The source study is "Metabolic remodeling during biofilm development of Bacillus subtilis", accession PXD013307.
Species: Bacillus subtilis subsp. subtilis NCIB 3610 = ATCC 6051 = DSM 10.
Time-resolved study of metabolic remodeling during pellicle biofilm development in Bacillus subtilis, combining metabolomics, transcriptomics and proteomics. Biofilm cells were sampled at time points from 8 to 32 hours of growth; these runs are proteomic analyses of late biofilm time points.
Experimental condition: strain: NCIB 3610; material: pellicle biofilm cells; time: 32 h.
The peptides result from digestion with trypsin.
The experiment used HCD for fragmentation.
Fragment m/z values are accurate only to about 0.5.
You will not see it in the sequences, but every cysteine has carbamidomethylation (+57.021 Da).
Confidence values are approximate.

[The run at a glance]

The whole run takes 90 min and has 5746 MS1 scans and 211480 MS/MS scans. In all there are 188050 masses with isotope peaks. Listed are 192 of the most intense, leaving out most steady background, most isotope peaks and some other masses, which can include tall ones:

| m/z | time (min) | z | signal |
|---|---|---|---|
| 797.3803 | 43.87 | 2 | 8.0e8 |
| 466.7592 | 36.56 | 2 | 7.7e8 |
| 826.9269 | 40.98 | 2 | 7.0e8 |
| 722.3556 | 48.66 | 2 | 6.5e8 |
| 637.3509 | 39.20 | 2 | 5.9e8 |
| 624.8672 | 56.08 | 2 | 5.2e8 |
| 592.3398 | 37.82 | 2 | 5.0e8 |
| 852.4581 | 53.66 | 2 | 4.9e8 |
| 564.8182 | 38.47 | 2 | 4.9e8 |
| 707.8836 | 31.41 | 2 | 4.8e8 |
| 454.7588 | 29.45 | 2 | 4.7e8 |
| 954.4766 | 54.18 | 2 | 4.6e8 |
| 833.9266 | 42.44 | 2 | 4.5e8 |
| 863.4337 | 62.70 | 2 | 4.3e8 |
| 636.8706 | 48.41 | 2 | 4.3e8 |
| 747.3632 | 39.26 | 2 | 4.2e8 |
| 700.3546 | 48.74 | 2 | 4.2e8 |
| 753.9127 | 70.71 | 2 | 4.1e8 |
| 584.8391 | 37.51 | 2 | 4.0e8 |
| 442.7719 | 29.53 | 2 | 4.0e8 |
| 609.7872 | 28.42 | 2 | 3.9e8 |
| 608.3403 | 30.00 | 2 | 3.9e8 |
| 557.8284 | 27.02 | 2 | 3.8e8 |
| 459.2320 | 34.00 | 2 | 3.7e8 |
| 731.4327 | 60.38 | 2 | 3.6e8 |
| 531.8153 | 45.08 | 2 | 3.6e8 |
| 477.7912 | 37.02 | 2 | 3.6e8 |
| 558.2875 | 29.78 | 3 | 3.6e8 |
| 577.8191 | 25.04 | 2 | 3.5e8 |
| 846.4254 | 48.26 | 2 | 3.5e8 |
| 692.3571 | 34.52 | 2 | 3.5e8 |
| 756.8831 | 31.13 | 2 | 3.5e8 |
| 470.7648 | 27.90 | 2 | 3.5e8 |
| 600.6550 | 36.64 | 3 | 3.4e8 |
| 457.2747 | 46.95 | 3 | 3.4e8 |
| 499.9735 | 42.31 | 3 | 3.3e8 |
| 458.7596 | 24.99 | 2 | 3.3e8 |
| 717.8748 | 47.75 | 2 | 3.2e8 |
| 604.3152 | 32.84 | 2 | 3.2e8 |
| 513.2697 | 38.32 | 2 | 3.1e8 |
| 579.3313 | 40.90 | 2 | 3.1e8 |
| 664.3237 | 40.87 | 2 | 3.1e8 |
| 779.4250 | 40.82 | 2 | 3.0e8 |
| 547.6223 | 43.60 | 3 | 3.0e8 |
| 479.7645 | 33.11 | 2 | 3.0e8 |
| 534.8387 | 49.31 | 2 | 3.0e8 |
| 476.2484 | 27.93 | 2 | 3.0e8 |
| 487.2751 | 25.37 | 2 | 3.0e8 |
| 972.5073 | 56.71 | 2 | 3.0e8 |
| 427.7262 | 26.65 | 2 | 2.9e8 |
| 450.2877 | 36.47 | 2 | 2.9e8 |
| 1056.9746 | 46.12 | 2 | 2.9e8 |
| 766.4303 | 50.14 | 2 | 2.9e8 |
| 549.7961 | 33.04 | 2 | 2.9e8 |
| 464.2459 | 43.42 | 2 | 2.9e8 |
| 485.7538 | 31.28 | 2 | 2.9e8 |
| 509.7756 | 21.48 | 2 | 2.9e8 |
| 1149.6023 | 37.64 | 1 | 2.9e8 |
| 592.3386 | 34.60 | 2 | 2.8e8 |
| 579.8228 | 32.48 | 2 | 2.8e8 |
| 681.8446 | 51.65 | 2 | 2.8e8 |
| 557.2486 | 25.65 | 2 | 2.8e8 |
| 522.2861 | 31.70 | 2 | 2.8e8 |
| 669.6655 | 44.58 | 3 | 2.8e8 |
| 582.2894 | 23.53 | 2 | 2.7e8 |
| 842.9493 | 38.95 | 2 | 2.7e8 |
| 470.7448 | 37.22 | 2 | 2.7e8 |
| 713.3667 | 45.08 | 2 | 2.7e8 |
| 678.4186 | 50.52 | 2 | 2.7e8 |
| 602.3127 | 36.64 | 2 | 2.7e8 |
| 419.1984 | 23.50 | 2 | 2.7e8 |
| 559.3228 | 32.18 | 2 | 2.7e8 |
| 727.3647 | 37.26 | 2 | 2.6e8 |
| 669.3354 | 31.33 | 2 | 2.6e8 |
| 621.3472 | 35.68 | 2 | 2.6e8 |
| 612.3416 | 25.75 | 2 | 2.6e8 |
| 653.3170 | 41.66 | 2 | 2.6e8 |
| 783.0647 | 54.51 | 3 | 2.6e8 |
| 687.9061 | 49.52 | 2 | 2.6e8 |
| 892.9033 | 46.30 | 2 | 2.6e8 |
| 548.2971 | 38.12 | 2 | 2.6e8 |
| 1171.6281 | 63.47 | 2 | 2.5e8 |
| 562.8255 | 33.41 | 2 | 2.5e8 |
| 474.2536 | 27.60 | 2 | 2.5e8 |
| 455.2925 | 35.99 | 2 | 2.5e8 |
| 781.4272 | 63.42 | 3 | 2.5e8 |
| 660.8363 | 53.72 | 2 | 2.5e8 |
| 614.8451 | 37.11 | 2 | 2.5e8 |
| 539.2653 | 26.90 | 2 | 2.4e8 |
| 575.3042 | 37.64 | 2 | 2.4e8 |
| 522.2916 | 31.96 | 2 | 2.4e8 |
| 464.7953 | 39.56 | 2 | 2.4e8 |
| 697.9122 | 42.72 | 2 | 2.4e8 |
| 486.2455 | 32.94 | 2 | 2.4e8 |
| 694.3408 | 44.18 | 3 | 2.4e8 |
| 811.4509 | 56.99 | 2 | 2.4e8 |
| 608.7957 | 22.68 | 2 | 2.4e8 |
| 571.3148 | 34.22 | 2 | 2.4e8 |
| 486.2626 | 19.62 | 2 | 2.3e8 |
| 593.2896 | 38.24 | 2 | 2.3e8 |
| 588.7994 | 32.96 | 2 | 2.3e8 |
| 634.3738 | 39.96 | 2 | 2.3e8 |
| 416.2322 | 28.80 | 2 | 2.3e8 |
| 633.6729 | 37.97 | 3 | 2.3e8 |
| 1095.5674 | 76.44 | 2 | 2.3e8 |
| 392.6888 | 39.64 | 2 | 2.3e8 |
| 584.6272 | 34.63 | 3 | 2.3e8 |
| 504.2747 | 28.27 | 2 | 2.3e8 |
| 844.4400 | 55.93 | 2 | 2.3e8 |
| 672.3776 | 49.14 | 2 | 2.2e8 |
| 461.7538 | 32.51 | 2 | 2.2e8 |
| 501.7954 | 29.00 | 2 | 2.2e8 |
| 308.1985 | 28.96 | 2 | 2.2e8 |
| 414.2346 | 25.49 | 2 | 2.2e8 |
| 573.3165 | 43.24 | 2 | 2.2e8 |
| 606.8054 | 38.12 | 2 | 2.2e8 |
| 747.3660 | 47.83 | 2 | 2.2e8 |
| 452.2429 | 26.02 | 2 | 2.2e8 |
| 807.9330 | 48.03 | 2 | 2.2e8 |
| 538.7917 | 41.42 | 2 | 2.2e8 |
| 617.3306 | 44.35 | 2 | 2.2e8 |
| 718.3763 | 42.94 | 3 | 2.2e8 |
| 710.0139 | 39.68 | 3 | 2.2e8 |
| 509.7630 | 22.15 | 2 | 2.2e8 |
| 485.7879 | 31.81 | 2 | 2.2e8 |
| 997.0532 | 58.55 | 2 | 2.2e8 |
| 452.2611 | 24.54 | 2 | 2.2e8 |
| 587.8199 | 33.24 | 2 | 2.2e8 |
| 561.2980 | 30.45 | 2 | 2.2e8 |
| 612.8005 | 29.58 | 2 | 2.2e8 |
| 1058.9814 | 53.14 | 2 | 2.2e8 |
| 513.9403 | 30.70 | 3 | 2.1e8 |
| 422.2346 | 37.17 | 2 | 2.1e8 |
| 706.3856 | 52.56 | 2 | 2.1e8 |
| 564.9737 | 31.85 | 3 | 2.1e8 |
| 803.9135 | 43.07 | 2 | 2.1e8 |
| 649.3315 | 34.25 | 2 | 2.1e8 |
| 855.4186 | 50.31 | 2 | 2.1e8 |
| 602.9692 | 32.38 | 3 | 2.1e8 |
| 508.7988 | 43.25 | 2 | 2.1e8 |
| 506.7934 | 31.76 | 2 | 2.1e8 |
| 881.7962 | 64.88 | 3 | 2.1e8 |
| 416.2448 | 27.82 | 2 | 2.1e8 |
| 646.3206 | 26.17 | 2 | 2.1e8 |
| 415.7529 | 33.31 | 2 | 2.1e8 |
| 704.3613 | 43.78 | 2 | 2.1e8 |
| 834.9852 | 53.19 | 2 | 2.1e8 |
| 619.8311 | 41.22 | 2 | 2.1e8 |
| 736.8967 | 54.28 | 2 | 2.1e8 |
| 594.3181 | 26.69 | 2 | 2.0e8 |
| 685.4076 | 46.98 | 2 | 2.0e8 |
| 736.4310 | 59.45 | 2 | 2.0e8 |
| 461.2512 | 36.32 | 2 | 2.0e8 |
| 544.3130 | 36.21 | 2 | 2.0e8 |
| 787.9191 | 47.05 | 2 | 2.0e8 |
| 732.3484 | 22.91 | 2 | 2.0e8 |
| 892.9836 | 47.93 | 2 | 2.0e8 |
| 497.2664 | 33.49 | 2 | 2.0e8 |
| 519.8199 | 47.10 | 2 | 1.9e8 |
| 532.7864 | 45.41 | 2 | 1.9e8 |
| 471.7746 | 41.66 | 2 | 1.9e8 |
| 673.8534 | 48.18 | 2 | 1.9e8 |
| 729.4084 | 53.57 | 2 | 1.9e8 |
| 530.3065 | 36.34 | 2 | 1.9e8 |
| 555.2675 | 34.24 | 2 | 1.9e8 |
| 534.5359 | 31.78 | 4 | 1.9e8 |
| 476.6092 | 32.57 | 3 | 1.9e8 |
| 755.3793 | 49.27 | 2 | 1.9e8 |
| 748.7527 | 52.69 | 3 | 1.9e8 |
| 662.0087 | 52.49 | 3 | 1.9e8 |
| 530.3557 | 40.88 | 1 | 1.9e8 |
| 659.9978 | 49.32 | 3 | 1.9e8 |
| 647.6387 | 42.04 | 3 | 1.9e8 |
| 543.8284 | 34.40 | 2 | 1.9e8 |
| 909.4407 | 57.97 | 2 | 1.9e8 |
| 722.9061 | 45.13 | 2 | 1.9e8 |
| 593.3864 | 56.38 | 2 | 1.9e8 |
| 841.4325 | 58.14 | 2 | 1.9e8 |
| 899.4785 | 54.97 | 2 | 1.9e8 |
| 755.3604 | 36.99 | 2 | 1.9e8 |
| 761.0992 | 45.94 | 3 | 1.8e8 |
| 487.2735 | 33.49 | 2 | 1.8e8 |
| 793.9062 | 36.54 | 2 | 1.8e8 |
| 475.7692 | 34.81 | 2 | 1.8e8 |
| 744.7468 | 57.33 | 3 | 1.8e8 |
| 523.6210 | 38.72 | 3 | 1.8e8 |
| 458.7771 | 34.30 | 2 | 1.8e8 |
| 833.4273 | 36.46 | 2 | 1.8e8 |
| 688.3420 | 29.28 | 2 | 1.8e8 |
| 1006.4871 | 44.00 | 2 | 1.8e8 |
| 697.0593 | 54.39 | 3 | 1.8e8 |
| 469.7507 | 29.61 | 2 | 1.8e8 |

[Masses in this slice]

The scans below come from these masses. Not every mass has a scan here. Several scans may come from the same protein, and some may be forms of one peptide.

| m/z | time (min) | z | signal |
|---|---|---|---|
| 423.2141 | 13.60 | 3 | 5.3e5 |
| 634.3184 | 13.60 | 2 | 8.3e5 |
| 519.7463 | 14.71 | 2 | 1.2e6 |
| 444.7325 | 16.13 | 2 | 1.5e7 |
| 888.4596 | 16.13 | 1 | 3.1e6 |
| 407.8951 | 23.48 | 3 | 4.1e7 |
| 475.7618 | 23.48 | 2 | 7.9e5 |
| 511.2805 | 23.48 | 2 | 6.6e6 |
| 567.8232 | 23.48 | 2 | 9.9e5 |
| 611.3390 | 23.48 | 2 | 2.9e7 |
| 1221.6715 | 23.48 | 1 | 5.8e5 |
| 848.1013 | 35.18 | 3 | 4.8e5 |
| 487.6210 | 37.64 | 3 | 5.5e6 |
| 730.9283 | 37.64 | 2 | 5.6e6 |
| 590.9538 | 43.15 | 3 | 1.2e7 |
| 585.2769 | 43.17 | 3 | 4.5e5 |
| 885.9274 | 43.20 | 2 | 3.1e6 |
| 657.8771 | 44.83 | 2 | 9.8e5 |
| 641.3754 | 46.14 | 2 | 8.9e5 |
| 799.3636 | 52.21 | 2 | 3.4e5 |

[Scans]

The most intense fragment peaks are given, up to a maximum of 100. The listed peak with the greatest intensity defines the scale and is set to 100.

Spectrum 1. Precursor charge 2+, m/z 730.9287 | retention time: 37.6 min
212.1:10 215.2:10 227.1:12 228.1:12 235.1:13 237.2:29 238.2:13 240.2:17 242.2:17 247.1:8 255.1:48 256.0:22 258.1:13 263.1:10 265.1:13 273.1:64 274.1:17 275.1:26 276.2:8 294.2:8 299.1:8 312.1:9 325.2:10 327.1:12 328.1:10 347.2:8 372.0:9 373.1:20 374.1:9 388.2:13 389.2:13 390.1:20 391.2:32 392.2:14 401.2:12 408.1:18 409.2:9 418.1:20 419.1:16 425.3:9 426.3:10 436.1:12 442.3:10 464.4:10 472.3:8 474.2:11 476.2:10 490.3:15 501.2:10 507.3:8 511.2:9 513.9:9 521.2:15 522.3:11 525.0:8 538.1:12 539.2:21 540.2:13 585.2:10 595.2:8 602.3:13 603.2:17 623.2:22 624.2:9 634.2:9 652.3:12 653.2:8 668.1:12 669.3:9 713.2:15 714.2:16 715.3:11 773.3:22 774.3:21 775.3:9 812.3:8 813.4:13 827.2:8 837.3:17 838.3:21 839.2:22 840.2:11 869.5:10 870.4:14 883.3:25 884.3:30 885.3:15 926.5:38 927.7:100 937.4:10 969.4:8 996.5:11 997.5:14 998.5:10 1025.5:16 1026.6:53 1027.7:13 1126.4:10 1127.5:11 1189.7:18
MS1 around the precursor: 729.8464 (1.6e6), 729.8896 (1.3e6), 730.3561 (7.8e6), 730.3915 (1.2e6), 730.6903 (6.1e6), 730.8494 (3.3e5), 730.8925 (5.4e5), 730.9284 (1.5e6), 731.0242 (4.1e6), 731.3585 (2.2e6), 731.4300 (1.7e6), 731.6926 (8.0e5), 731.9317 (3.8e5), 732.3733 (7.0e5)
Ion assignments: 275.1 = y2 +KK, 388.2 = y3 +I, 501.2 = y4 +L, 602.3 = y5 +T, 812.3 = y7 +PI, 869.5 = y8 +G, 926.5 = y9 +G, 1025.5 = y10 +V, 595.2 = y11(2+) +Y, 273.1 = b3 +GNT, 436.1 = b4 +Y, 255.1 = b3-H2O, 418.1 = b4-H2O, 408.1 = a4, 507.3 = a5
Top candidate: GNTYVGGPITLIKK
Chance of being right: 0.99
Alternatives: none
Protein: Sulfate adenylyltransferase (sat, O34764)

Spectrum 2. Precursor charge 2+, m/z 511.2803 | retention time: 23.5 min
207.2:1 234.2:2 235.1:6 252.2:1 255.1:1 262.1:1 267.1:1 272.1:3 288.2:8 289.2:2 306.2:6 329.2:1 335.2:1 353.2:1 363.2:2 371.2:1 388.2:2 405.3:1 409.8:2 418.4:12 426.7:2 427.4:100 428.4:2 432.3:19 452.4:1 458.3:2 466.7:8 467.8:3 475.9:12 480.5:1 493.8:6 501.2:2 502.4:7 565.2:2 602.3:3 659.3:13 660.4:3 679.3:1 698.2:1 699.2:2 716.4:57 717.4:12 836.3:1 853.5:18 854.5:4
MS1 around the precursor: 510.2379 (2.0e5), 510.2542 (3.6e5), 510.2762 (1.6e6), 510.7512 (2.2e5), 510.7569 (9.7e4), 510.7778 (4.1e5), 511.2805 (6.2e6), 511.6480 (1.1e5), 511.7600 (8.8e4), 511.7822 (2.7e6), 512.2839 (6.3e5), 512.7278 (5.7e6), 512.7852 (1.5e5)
Ion assignments: 388.2 = y3 +VNR, 501.2 = y4 +L, 602.3 = y5 +T, 659.3 = y6 +G, 716.4 = y7 +G, 853.5 = y8 +H, 427.4 = y8(2+), 475.9 = y9(2+) +P, 306.2 = b3 +APH, 272.1 = y2-NH3, 418.4 = y8-H2O(2+), 466.7 = y9-H2O(2+), 288.2 = b3-H2O, 502.4 = precursor-H2O(2+), 660.4 = y6 isotope, 717.4 = y7 isotope, 854.5 = y8 isotope
Top candidate: APHGGTLVNR
Chance of being right: 0.99
Alternatives: none
Protein: Sulfate adenylyltransferase (sat, O34764)

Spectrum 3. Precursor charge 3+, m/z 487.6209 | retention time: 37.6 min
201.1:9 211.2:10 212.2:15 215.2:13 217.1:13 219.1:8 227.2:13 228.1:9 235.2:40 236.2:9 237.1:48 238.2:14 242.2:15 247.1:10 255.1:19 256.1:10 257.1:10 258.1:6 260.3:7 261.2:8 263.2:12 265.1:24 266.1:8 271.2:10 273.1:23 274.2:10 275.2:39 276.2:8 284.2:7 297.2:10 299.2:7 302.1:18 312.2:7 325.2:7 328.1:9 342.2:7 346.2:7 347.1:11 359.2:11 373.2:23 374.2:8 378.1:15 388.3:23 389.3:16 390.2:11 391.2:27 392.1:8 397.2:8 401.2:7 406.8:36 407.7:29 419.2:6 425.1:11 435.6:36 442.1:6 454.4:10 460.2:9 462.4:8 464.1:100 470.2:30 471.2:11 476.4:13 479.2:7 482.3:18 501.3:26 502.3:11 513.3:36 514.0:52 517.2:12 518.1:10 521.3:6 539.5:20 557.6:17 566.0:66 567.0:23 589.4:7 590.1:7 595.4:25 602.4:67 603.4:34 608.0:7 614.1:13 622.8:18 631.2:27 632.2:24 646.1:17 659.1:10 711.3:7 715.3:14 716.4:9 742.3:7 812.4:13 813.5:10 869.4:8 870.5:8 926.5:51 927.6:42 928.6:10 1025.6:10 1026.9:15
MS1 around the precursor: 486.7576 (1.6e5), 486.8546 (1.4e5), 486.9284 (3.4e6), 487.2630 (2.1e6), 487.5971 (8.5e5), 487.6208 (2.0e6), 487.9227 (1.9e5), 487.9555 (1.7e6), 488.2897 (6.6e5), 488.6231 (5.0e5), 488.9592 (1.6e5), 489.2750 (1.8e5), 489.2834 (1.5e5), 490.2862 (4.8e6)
The same neutral mass as scan 1, at another charge and at about the same time. Shared peaks include scan 1's b3, y2, y3, y4, y5, y8, y9 and y10.
Ion assignments: 275.2 = y2 +KK, 388.3 = y3 +I, 501.3 = y4 +L, 602.4 = y5 +T, 715.3 = y6 +I, 406.8 = y7(2+) +P, 869.4 = y8 +G, 435.6 = y8(2+), 926.5 = y9 +G, 464.1 = y9(2+), 1025.6 = y10 +V, 513.3 = y10(2+), 273.1 = b3 +GNT, 325.2 = b7(2+), 255.1 = b3-H2O, 419.2 = b4-NH3, 517.2 = b5-H2O, 502.3 = y4 isotope, 603.4 = y5 isotope
Top candidate: GNTYVGGPITLIKK
Chance of being right: 0.99
Alternatives: none
Protein: Sulfate adenylyltransferase (sat, O34764)

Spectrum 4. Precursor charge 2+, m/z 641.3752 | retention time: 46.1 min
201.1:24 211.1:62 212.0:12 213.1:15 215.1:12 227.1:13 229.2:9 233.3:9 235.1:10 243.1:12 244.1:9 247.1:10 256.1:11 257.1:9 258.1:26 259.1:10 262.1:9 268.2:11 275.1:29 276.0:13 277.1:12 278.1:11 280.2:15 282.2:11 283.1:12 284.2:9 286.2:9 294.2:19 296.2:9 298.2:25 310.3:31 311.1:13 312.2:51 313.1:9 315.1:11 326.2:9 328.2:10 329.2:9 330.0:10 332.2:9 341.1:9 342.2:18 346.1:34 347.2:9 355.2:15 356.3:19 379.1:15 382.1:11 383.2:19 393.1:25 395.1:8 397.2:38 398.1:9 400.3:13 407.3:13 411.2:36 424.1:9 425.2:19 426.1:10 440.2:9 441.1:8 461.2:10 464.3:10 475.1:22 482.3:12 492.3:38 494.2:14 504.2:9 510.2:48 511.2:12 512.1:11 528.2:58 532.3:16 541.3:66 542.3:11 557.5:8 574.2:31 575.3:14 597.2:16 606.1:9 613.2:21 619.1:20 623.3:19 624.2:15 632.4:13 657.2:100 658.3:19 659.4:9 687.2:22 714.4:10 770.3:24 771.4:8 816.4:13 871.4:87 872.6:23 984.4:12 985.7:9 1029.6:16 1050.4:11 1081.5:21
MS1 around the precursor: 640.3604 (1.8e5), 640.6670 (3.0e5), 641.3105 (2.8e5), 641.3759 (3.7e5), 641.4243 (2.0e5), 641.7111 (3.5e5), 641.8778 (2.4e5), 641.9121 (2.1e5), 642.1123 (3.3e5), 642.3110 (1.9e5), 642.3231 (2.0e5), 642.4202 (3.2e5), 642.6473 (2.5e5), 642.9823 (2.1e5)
Ion assignments: 275.1 = y2 +QK, 346.1 = y3 +A, 461.2 = y4 +D, 657.2 = y6 +PV, 770.3 = y7 +L, 871.4 = y8 +T, 1081.5 = y10 +PI, 541.3 = y10(2+), 201.1 = b2 +SL, 298.2 = b3 +P, 411.2 = b4 +I, 258.1 = y2-NH3, 280.2 = b3-H2O, 393.1 = b4-H2O, 494.2 = b5-H2O, 383.2 = a4, 632.4 = precursor-H2O(2+), 658.3 = y6 isotope, 771.4 = y7 isotope
Top candidate: SLPITLPVDAQK
Chance of being right: 0.99
Alternatives: none
Protein: Sulfate adenylyltransferase (sat, O34764)

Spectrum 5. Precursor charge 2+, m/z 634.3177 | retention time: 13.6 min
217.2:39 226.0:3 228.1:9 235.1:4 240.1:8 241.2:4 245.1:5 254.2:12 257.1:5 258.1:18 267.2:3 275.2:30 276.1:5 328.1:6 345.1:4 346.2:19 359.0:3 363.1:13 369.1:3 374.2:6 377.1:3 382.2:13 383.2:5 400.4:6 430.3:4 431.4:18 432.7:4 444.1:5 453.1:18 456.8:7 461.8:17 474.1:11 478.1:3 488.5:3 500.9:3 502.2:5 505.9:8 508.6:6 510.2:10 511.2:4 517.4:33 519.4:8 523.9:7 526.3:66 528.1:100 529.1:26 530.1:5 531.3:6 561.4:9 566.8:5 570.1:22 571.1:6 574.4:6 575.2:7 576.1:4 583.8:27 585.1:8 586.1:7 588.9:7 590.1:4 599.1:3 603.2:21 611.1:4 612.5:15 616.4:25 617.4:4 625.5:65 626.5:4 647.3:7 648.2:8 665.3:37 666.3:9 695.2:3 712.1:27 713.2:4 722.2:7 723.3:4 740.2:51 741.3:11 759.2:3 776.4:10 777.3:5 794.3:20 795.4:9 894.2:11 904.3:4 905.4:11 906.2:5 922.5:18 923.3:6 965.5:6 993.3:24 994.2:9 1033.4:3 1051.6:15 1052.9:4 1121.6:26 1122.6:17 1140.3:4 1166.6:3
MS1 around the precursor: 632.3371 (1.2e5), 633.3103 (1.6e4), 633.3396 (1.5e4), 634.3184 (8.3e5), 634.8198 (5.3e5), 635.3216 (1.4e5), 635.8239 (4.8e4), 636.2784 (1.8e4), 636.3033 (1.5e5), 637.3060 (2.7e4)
Ion assignments: 275.2 = y2 +KK, 374.2 = y3 +V, 431.4 = y4 +G, 528.1 = y5 +P, 665.3 = y6 +H, 794.3 = y7 +E, 922.5 = y8 +Q, 461.8 = y8(2+), 1051.6 = y9 +E, 526.3 = y9(2+), 1166.6 = y10 +D, 583.8 = y10(2+), 217.2 = b2 +TD, 346.2 = b3 +E, 474.1 = b4 +Q, 603.2 = b5 +E, 740.2 = b6 +H, 894.2 = b8 +PG, 993.3 = b9 +V, 1121.6 = b10 +K, 561.4 = b10(2+), 258.1 = y2-NH3, 776.4 = y7-H2O, 905.4 = y8-NH3, 1033.4 = y9-H2O, 517.4 = y9-H2O(2+), 328.1 = b3-H2O, 585.1 = b5-H2O, 722.2 = b6-H2O, 625.5 = precursor-H2O(2+), 529.1 = y5 isotope, 666.3 = y6 isotope, 741.3 = b6 isotope, 795.4 = y7 isotope, 906.2 = y8-NH3 isotope, 923.3 = y8 isotope, 994.2 = b9 isotope, 1122.6 = b10 isotope
Top candidate: TDEQEHPGVKK
Chance of being right: 0.99
Alternatives: none
Protein: Sulfate adenylyltransferase (sat, O34764)

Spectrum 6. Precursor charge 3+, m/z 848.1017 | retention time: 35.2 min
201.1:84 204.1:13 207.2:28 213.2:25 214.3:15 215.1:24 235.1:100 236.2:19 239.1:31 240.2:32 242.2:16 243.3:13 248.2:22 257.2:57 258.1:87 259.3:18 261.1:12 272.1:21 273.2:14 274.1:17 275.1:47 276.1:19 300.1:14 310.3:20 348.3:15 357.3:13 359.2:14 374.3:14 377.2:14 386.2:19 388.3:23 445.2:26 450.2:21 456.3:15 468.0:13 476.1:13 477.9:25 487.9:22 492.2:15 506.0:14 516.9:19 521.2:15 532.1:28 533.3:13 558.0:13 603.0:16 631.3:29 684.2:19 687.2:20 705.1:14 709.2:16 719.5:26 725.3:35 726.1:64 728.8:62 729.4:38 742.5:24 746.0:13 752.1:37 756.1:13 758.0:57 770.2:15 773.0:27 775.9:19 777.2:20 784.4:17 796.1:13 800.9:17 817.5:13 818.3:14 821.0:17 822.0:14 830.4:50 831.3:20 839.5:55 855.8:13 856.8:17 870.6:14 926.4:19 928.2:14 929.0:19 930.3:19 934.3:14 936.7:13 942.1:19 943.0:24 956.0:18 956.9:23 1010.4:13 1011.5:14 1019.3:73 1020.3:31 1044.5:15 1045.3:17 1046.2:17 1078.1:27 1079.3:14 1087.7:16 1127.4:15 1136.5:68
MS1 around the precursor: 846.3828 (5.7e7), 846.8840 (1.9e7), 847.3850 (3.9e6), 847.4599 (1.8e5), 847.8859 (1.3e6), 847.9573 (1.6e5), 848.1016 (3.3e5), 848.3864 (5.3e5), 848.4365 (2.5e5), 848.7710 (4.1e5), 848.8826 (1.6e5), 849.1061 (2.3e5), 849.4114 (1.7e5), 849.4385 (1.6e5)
Ion assignments: 275.1 = y2 +QK, 388.3 = y3 +I, 445.2 = y4 +G, 631.3 = y6 +VS, 1019.3 = y19(2+), 1087.7 = y20(2+) +H, 725.3 = y20(3+), 1136.5 = y21(2+) +P, 758.0 = y21(3+), 201.1 = b2 +SL, 272.1 = b3 +A, 817.5 = b16(2+), 1078.1 = b21(2+), 257.2 = y2-H2O, 258.1 = y2-NH3
Top candidate: SLAPHGGTLVNRVDESYDVSGIQK
Chance of being right: 0.99
Alternatives: none
Protein: Sulfate adenylyltransferase (sat, O34764)

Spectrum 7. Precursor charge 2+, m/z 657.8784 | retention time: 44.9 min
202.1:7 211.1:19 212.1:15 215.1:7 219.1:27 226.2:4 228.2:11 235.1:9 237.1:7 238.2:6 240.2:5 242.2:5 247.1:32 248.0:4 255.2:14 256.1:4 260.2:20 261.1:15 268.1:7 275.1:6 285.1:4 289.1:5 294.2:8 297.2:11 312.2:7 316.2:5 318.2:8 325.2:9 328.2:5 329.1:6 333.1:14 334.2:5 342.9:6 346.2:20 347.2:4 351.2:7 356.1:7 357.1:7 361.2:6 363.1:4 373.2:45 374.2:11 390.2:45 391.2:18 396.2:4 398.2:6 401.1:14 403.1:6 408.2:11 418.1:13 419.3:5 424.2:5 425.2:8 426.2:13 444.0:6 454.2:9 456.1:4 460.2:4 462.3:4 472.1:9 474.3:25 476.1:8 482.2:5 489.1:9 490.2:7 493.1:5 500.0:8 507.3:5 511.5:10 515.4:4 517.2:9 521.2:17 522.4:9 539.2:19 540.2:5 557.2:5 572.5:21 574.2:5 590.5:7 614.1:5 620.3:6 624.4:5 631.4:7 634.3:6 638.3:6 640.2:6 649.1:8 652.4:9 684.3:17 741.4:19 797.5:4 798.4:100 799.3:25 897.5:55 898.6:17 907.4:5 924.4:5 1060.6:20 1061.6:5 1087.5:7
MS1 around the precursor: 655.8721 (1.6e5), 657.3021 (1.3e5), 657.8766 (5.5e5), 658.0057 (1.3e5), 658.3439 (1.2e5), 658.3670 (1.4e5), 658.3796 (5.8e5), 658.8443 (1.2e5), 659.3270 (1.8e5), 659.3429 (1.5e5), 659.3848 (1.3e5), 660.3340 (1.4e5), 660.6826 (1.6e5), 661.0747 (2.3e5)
Ion assignments: 260.2 = y2 +IK, 373.2 = y3 +L, 474.3 = y4 +T, 684.3 = y6 +PI, 741.4 = y7 +G, 798.4 = y8 +G, 897.5 = y9 +V, 1060.6 = y10 +Y, 572.5 = y11(2+) +T(-h2o), 255.2 = b3 +GNT(-h2o), 418.1 = b4 +Y, 517.2 = b5 +V, 574.2 = b6 +G, 631.4 = b7 +G, 237.1 = b3-H2O, 401.1 = b4-NH3, 557.2 = b6-NH3, 924.4 = b10-H2O, 390.2 = a4, 489.1 = a5, 374.2 = y3 isotope, 419.3 = b4 isotope, 799.3 = y8 isotope, 898.6 = y9 isotope, 1061.6 = y10 isotope
Top candidate: GNT(-h2o)YVGGPITLIK
Chance of being right: 0.90
Alternatives: none
Protein: Sulfate adenylyltransferase (sat, O34764)

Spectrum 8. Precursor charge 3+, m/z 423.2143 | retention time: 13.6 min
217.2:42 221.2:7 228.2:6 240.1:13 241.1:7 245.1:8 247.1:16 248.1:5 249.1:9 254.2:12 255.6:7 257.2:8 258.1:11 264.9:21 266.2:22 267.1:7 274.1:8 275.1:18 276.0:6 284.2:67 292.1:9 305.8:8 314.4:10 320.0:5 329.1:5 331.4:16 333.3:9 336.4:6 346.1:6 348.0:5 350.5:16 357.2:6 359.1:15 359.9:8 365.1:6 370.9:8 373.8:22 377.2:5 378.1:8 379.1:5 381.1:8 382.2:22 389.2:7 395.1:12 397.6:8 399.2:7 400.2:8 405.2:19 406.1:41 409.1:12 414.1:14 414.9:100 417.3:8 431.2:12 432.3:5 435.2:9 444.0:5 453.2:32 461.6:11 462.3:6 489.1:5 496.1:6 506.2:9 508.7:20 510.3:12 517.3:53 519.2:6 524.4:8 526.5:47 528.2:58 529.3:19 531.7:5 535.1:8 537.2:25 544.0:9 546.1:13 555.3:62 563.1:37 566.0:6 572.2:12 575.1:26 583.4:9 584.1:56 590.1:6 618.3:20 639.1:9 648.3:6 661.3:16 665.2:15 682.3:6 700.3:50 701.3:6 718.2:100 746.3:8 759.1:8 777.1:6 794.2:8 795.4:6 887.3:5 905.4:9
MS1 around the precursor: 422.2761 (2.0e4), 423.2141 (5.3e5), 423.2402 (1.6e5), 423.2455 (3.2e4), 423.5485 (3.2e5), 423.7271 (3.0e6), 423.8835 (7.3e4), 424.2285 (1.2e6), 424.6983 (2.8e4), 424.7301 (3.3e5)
The same neutral mass as scan 5, at another charge and at about the same time. The peaks in common include scan 5's y2, y4, y5, y6, y7, y8(2+), y9(2+) and y10(2+).
Ion assignments: 275.1 = y2 +KK, 431.2 = y4 +GV, 528.2 = y5 +P, 264.9 = y5(2+), 665.2 = y6 +H, 333.3 = y6(2+), 794.2 = y7 +E, 397.6 = y7(2+), 461.6 = y8(2+) +Q, 526.5 = y9(2+) +E, 584.1 = y10(2+) +D, 217.2 = b2 +TD, 346.1 = b3 +E, 370.9 = b6(2+) +QEH, 258.1 = y2-NH3, 417.3 = precursor-H2O(3+), 529.3 = y5 isotope, 795.4 = y7 isotope
Top candidate: TDEQEHPGVKK
Chance of being right: 0.99
Alternatives: none
Protein: Sulfate adenylyltransferase (sat, O34764)

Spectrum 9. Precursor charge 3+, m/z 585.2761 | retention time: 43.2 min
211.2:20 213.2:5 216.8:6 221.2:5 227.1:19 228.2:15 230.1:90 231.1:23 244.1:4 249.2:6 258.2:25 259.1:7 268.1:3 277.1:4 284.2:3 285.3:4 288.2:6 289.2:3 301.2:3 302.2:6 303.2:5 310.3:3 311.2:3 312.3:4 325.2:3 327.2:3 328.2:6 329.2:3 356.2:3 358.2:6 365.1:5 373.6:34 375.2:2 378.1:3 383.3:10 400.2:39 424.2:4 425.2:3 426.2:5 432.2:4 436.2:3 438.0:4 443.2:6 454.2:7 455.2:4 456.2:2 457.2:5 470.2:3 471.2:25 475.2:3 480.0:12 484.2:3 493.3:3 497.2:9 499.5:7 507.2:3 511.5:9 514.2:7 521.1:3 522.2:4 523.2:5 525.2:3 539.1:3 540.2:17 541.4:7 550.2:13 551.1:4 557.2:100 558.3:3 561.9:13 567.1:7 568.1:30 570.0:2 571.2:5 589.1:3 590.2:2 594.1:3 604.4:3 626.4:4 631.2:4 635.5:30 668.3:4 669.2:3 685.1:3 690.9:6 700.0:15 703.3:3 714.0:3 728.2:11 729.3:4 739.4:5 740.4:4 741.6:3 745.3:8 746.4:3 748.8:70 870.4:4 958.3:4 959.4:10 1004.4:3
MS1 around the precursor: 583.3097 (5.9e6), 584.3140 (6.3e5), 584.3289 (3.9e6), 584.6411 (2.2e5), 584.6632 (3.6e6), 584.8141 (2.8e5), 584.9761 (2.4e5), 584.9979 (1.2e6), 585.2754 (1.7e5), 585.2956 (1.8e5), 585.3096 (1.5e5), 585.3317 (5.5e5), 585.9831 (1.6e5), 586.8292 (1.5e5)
Ion assignments: 745.3 = y6, 373.6 = y6(2+), 511.5 = y8(2+) +FE, 561.9 = y9(2+) +T, 635.5 = y10(2+) +F, 700.0 = y11(2+) +E, 748.8 = y12(2+) +P, 356.2 = b3 +(pyro)-QFP, 728.2 = y6-NH3, 729.3 = y6-NH3 isotope, 746.4 = y6 isotope
Top candidate: (pyro)-QFPEFTFEPSETRR
Chance of being right: 0.95
Alternatives: none
Protein: Sulfate adenylyltransferase (sat, O34764)

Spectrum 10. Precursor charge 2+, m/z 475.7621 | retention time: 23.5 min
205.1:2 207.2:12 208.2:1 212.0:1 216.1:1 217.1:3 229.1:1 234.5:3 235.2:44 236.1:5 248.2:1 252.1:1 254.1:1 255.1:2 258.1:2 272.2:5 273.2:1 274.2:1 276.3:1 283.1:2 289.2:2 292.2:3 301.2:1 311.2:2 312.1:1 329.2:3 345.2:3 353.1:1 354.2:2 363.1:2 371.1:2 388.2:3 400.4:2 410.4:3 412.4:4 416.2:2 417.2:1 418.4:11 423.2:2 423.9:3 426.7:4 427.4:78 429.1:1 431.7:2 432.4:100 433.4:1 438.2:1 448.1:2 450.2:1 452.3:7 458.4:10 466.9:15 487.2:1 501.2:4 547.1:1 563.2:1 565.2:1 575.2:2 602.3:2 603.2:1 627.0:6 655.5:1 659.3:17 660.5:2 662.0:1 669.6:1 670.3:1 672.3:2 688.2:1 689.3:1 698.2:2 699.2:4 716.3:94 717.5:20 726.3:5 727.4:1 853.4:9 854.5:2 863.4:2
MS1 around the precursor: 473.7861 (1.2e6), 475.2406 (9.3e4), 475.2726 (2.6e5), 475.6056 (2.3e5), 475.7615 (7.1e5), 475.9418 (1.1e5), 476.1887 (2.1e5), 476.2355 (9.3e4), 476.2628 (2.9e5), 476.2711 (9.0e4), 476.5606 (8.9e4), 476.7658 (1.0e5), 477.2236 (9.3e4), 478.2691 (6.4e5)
Against scan 2, the neutral mass is about 71.04 Da lighter. The two peak together, so the shorter may have broken off the longer in the ion source. Recurring here: that scan's y3, y4, y5, y6, y7, y8 and y8(2+). Moved by the same mass: that scan's b3 to 235.2 (b2 here).
Ion assignments: 289.2 = y2 +NR, 388.2 = y3 +V, 501.2 = y4 +L, 602.3 = y5 +T, 659.3 = y6 +G, 716.3 = y7 +G, 853.4 = y8 +H, 427.4 = y8(2+), 235.2 = b2 +PH, 292.2 = b3 +G, 272.2 = y2-NH3, 371.1 = y3-NH3, 418.4 = y8-H2O(2+), 217.1 = b2-H2O, 207.2 = a2, 466.9 = precursor-H2O(2+), 603.2 = y5 isotope, 660.5 = y6 isotope, 717.5 = y7 isotope, 854.5 = y8 isotope
Top candidate: PHGGTLVNR
Chance of being right: 0.99
Alternatives: none
Protein: Sulfate adenylyltransferase (sat, O34764)

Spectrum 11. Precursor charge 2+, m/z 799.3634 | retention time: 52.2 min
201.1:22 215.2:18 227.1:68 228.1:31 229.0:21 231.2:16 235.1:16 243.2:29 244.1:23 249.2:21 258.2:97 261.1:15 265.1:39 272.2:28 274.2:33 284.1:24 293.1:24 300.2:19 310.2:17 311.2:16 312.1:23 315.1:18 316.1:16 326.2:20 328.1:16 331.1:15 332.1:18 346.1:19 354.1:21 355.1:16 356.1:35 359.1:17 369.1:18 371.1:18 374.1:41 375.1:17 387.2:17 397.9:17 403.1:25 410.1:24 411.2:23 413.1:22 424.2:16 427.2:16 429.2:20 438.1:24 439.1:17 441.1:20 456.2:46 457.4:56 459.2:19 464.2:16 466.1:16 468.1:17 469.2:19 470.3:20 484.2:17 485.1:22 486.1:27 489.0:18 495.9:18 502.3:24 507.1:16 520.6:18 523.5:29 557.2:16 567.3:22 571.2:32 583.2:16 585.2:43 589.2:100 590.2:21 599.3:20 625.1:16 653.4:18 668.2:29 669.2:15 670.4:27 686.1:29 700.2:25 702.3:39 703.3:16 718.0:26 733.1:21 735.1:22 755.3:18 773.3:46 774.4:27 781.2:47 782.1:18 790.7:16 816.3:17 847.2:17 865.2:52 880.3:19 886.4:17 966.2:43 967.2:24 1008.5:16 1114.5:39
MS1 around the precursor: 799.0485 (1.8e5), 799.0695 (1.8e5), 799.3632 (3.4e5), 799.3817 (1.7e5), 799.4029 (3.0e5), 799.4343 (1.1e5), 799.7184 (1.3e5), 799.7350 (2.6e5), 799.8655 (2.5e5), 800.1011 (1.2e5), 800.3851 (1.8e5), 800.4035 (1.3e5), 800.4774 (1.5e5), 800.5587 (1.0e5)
Against scan 9, the neutral mass is about 156.09 Da lighter. The peaks in common include scan 9's b3. Shifted by that mass, divided by the ion's charge: that scan's y6 to 589.2 (y5 here), y12(2+) to 670.4 (y11(2+) here).
Ion assignments: 589.2 = y5, 718.0 = y6 +E, 865.2 = y7 +F, 966.2 = y8 +T, 670.4 = y11(2+) +PEF, 356.1 = b3 +(pyro)-QFP, 485.1 = b4 +E, 733.1 = b6 +FT, 880.3 = b7 +F, 468.1 = b4-NH3, 328.1 = a3, 590.2 = y5 isotope, 967.2 = y8 isotope
Top candidate: (pyro)-QFPEFTFEPSETR
Chance of being right: 0.99
Alternatives: none
Protein: Sulfate adenylyltransferase (sat, O34764)

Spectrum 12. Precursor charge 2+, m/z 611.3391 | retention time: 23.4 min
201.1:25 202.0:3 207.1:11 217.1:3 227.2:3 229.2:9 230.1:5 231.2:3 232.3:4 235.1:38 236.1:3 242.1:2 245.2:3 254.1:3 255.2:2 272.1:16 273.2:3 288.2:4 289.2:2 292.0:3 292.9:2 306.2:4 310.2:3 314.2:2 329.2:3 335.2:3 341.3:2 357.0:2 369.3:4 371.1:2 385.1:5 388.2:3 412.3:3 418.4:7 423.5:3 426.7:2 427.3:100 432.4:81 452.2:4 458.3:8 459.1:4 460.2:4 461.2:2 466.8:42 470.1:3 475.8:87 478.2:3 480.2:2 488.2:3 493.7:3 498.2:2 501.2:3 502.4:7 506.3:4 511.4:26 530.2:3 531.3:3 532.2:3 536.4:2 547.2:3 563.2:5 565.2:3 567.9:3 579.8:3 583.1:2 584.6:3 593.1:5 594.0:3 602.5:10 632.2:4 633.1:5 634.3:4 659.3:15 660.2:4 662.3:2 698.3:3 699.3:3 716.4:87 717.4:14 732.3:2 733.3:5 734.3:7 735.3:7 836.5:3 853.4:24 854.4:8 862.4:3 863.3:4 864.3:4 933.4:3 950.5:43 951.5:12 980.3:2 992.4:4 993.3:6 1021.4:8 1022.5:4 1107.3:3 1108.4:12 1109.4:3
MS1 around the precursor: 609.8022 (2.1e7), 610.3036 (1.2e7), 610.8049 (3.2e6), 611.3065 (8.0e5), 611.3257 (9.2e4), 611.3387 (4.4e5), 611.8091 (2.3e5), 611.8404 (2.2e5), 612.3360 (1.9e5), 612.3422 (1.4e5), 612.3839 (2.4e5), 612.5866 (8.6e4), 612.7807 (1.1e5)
Relative to scan 2, this peptide measures about 200.12 Da heavier. The two peak together, so the shorter may have broken off the longer in the ion source. Shared peaks include that scan's y3, y4, y6, y7, y8, y8(2+) and y9(2+). Moved by the same mass: that scan's b3 to 506.3 (b5 here).
Ion assignments: 388.2 = y3 +VNR, 501.2 = y4 +L, 659.3 = y6 +GT, 716.4 = y7 +G, 853.4 = y8 +H, 427.3 = y8(2+), 950.5 = y9 +P, 475.8 = y9(2+), 1021.4 = y10 +A, 511.4 = y10(2+), 201.1 = b2 +SL, 272.1 = b3 +A, 369.3 = b4 +P, 506.3 = b5 +H, 563.2 = b6 +G, 466.8 = y9-H2O(2+), 254.1 = b3-H2O, 488.2 = b5-H2O, 458.3 = b10-H2O(2+), 341.3 = a4, 660.2 = y6 isotope, 717.4 = y7 isotope, 854.4 = y8 isotope, 951.5 = y9 isotope, 1022.5 = y10 isotope
Top candidate: SLAPHGGTLVNR
Chance of being right: 0.99
Alternatives: none
Protein: Sulfate adenylyltransferase (sat, O34764)

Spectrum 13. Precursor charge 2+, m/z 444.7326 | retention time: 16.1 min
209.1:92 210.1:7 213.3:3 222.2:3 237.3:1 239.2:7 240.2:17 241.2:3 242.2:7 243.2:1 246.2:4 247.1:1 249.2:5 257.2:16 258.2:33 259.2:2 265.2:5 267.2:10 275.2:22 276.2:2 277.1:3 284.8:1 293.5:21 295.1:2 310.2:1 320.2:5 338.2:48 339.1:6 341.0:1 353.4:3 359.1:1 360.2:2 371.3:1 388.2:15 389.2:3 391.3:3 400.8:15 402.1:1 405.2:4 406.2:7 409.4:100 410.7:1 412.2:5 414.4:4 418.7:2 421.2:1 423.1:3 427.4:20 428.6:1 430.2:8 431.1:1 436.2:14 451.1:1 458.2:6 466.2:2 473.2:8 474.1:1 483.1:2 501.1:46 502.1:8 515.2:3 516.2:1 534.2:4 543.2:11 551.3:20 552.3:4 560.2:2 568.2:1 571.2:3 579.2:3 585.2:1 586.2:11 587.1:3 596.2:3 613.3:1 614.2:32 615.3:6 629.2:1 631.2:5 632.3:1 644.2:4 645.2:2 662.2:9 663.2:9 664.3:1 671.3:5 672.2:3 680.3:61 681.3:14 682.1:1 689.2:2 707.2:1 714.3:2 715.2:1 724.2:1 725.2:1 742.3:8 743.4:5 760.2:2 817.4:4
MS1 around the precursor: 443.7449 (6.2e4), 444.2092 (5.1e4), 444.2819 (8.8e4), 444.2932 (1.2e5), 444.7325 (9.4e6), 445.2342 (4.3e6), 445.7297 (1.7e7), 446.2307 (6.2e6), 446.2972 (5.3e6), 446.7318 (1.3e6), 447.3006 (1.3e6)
Ion assignments: 275.2 = y2 +QK, 388.2 = y3 +I, 551.3 = y4 +Y, 680.3 = y5 +E, 817.4 = y6 +H, 409.4 = y6(2+), 209.1 = b2 +AH, 338.2 = b3 +E, 501.1 = b4 +Y, 614.2 = b5 +I, 742.3 = b6 +Q, 257.2 = y2-H2O, 534.2 = y4-NH3, 596.2 = b5-H2O, 473.2 = a4, 389.2 = y3 isotope, 502.1 = b4 isotope, 552.3 = y4 isotope, 615.3 = b5 isotope, 681.3 = y5 isotope, 743.4 = b6 isotope
Top candidate: AHEYIQK
Chance of being right: 0.99
Alternatives: none
Protein: Sulfate adenylyltransferase (sat, O34764) (or a close relative)

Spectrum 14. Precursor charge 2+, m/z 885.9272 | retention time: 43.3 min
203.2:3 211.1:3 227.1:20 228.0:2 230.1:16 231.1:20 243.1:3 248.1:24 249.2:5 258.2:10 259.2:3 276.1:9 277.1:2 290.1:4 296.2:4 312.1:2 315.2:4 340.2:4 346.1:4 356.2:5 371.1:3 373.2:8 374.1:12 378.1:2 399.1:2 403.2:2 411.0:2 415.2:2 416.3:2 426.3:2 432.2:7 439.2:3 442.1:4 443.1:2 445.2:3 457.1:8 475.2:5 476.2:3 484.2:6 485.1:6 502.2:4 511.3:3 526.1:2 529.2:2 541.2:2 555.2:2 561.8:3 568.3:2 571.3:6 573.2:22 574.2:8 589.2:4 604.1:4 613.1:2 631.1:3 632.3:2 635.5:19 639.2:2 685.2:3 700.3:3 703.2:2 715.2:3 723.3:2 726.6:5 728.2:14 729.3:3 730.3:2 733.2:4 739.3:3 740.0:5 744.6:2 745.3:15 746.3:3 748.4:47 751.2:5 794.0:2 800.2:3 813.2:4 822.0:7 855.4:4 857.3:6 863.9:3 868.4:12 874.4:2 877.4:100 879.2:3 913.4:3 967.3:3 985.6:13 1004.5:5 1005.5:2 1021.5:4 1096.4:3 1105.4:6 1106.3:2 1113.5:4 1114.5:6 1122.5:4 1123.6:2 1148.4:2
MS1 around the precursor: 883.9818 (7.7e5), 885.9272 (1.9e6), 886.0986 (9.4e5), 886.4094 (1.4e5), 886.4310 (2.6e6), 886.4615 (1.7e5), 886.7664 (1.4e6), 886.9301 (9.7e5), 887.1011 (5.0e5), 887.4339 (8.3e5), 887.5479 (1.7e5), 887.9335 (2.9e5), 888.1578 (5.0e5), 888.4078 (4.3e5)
Compared with scan 9, this peptide measures about 17.03 Da heavier. The peaks in common include that scan's y6, y10(2+) and y12(2+). Moved by the same mass: scan 9's b3 to 373.2.
Ion assignments: 432.2 = y3 +TRR, 745.3 = y6 +PSE, 874.4 = y7 +E, 1021.5 = y8 +F, 1122.5 = y9 +T, 635.5 = y10(2+) +F, 748.4 = y12(2+) +PE, 276.1 = b2 +QF, 373.2 = b3 +P, 502.2 = b4 +E, 728.2 = y6-NH3, 1004.5 = y8-NH3, 258.2 = b2-H2O, 356.2 = b3-NH3, 484.2 = b4-H2O, 248.1 = a2, 729.3 = y6-NH3 isotope, 746.3 = y6 isotope, 1005.5 = y8-NH3 isotope
Top candidate: QFPEFTFEPSETRR
Chance of being right: 0.99
Alternatives: none
Protein: Sulfate adenylyltransferase (sat, O34764)

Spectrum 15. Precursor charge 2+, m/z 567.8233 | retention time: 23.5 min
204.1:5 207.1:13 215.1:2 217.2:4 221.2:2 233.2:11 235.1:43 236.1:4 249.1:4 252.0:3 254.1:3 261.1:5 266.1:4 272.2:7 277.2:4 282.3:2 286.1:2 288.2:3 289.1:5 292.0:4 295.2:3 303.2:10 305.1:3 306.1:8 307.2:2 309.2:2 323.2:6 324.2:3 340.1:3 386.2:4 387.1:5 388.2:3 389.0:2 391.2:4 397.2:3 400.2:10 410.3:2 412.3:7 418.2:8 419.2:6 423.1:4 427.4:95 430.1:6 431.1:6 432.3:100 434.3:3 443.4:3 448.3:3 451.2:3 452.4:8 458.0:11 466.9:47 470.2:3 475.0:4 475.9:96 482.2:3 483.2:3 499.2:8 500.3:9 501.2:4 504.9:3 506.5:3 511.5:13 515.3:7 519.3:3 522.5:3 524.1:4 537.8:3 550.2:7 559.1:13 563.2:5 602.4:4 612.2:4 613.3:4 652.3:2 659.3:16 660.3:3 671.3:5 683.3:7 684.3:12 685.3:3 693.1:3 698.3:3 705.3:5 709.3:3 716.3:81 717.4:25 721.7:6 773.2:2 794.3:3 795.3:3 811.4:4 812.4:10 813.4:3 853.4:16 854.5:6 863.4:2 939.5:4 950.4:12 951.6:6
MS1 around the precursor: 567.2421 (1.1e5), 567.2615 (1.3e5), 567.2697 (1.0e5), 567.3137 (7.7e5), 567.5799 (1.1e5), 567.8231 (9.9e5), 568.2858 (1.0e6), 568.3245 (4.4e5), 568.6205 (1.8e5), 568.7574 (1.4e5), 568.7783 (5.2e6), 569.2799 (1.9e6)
Against scan 12, this peptide measures about 87.03 Da lighter. The two peak together, so the shorter may have broken off the longer in the ion source. The peaks in common include that scan's y3, y6, y7, y8, y8(2+), y9, y9(2+) and y10(2+).
Ion assignments: 289.1 = y2 +NR, 388.2 = y3 +V, 659.3 = y6 +GTL, 716.3 = y7 +G, 853.4 = y8 +H, 427.4 = y8(2+), 950.4 = y9 +P, 475.9 = y9(2+), 511.5 = y10(2+) +A, 483.2 = y4-H2O, 698.3 = y7-H2O, 418.2 = y8-H2O(2+), 515.3 = b6-H2O, 254.1 = a3, 391.2 = a4, 559.1 = precursor-H2O(2+), 660.3 = y6 isotope, 717.4 = y7 isotope, 854.5 = y8 isotope, 951.6 = y9 isotope
Top candidate: LAPHGGTLVNR
Chance of being right: 0.99
Alternatives: none
Protein: Sulfate adenylyltransferase (sat, O34764)

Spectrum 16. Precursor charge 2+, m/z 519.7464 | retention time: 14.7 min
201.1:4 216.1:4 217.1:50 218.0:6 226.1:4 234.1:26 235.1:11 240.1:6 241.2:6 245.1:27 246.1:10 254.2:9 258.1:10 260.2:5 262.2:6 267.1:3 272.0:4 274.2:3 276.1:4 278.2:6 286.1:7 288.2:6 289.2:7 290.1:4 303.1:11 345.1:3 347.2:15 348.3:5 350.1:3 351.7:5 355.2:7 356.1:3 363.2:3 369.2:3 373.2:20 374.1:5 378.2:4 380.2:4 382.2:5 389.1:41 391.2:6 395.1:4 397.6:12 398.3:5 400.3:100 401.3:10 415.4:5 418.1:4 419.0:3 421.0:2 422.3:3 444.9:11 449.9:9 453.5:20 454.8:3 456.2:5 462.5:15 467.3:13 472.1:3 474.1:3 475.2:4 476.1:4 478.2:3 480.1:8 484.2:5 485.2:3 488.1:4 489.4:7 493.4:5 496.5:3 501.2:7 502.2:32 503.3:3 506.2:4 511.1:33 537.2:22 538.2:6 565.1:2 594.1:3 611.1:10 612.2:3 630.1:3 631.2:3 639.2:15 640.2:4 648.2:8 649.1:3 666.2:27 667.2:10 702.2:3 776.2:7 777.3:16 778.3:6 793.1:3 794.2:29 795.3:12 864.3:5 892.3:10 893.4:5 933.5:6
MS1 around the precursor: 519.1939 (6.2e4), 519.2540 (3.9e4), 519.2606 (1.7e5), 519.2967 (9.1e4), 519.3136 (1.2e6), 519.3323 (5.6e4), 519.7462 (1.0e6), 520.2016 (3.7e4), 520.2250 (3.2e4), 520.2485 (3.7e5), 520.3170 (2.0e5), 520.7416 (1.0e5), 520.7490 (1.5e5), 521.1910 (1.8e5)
Ion assignments: 246.1 = y2 +VK, 303.1 = y3 +G, 400.3 = y4 +P, 537.2 = y5 +H, 666.2 = y6 +E, 794.2 = y7 +Q, 462.5 = y8(2+) +E, 245.1 = b2 +DE, 373.2 = b3 +Q, 502.2 = b4 +E, 639.2 = b5 +H, 892.3 = b8 +PGV, 286.1 = y3-NH3, 777.3 = y7-NH3, 355.2 = b3-H2O, 484.2 = b4-H2O, 776.2 = b7-NH3, 217.1 = a2, 345.1 = a3, 397.6 = y7(2+) or b7(2+), 511.1 = precursor-H2O(2+), 374.1 = b3 isotope, 401.3 = y4 isotope, 503.3 = b4 isotope, 538.2 = y5 isotope, 640.2 = b5 isotope, 667.2 = y6 isotope, 778.3 = y7-NH3 isotope, 795.3 = y7 isotope, 893.4 = b8 isotope
Top candidate: DEQEHPGVK
Chance of being right: 0.99
Alternatives: none
Protein: Sulfate adenylyltransferase (sat, O34764)

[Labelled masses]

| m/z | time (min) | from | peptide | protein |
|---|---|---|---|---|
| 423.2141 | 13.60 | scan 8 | TDEQEHPGVKK | sat |
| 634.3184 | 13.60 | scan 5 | TDEQEHPGVKK | sat |
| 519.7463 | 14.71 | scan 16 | DEQEHPGVK | sat |
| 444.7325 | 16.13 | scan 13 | AHEYIQK | sat (or a close relative) |
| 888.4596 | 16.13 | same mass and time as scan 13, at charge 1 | AHEYIQK | sat (or a close relative) |
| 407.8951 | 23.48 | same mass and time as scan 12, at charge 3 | SLAPHGGTLVNR | sat |
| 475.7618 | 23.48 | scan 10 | PHGGTLVNR | sat |
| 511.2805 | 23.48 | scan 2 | APHGGTLVNR | sat |
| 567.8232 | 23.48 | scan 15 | LAPHGGTLVNR | sat |
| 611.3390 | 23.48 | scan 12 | SLAPHGGTLVNR | sat |
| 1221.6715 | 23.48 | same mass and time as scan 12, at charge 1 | SLAPHGGTLVNR | sat |
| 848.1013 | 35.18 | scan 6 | SLAPHGGTLVNRVDESYDVSGIQK | sat |
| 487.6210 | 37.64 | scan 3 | GNTYVGGPITLIKK | sat |
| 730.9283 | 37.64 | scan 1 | GNTYVGGPITLIKK | sat |
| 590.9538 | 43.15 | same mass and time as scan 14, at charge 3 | QFPEFTFEPSETRR | sat |
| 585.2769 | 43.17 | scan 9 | (pyro)-QFPEFTFEPSETRR | sat |
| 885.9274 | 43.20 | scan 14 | QFPEFTFEPSETRR | sat |
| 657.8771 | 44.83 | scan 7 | GNT(-h2o)YVGGPITLIK | sat |
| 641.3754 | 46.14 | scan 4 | SLPITLPVDAQK | sat |
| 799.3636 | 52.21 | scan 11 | (pyro)-QFPEFTFEPSETR | sat |

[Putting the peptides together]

- Scans 1, 2, 3, 4, 5, 6, 7, 8, 9, 10, 11, 12, 13, 14, 15 and 16: 13 peptides of Sulfate adenylyltransferase (sat, O34764). These scans cover residues 2-25, 73-84, 126-136, 141-154, 158-171 and 193-199 of its 382 residues. 1 of the peptides could also come from a close relative.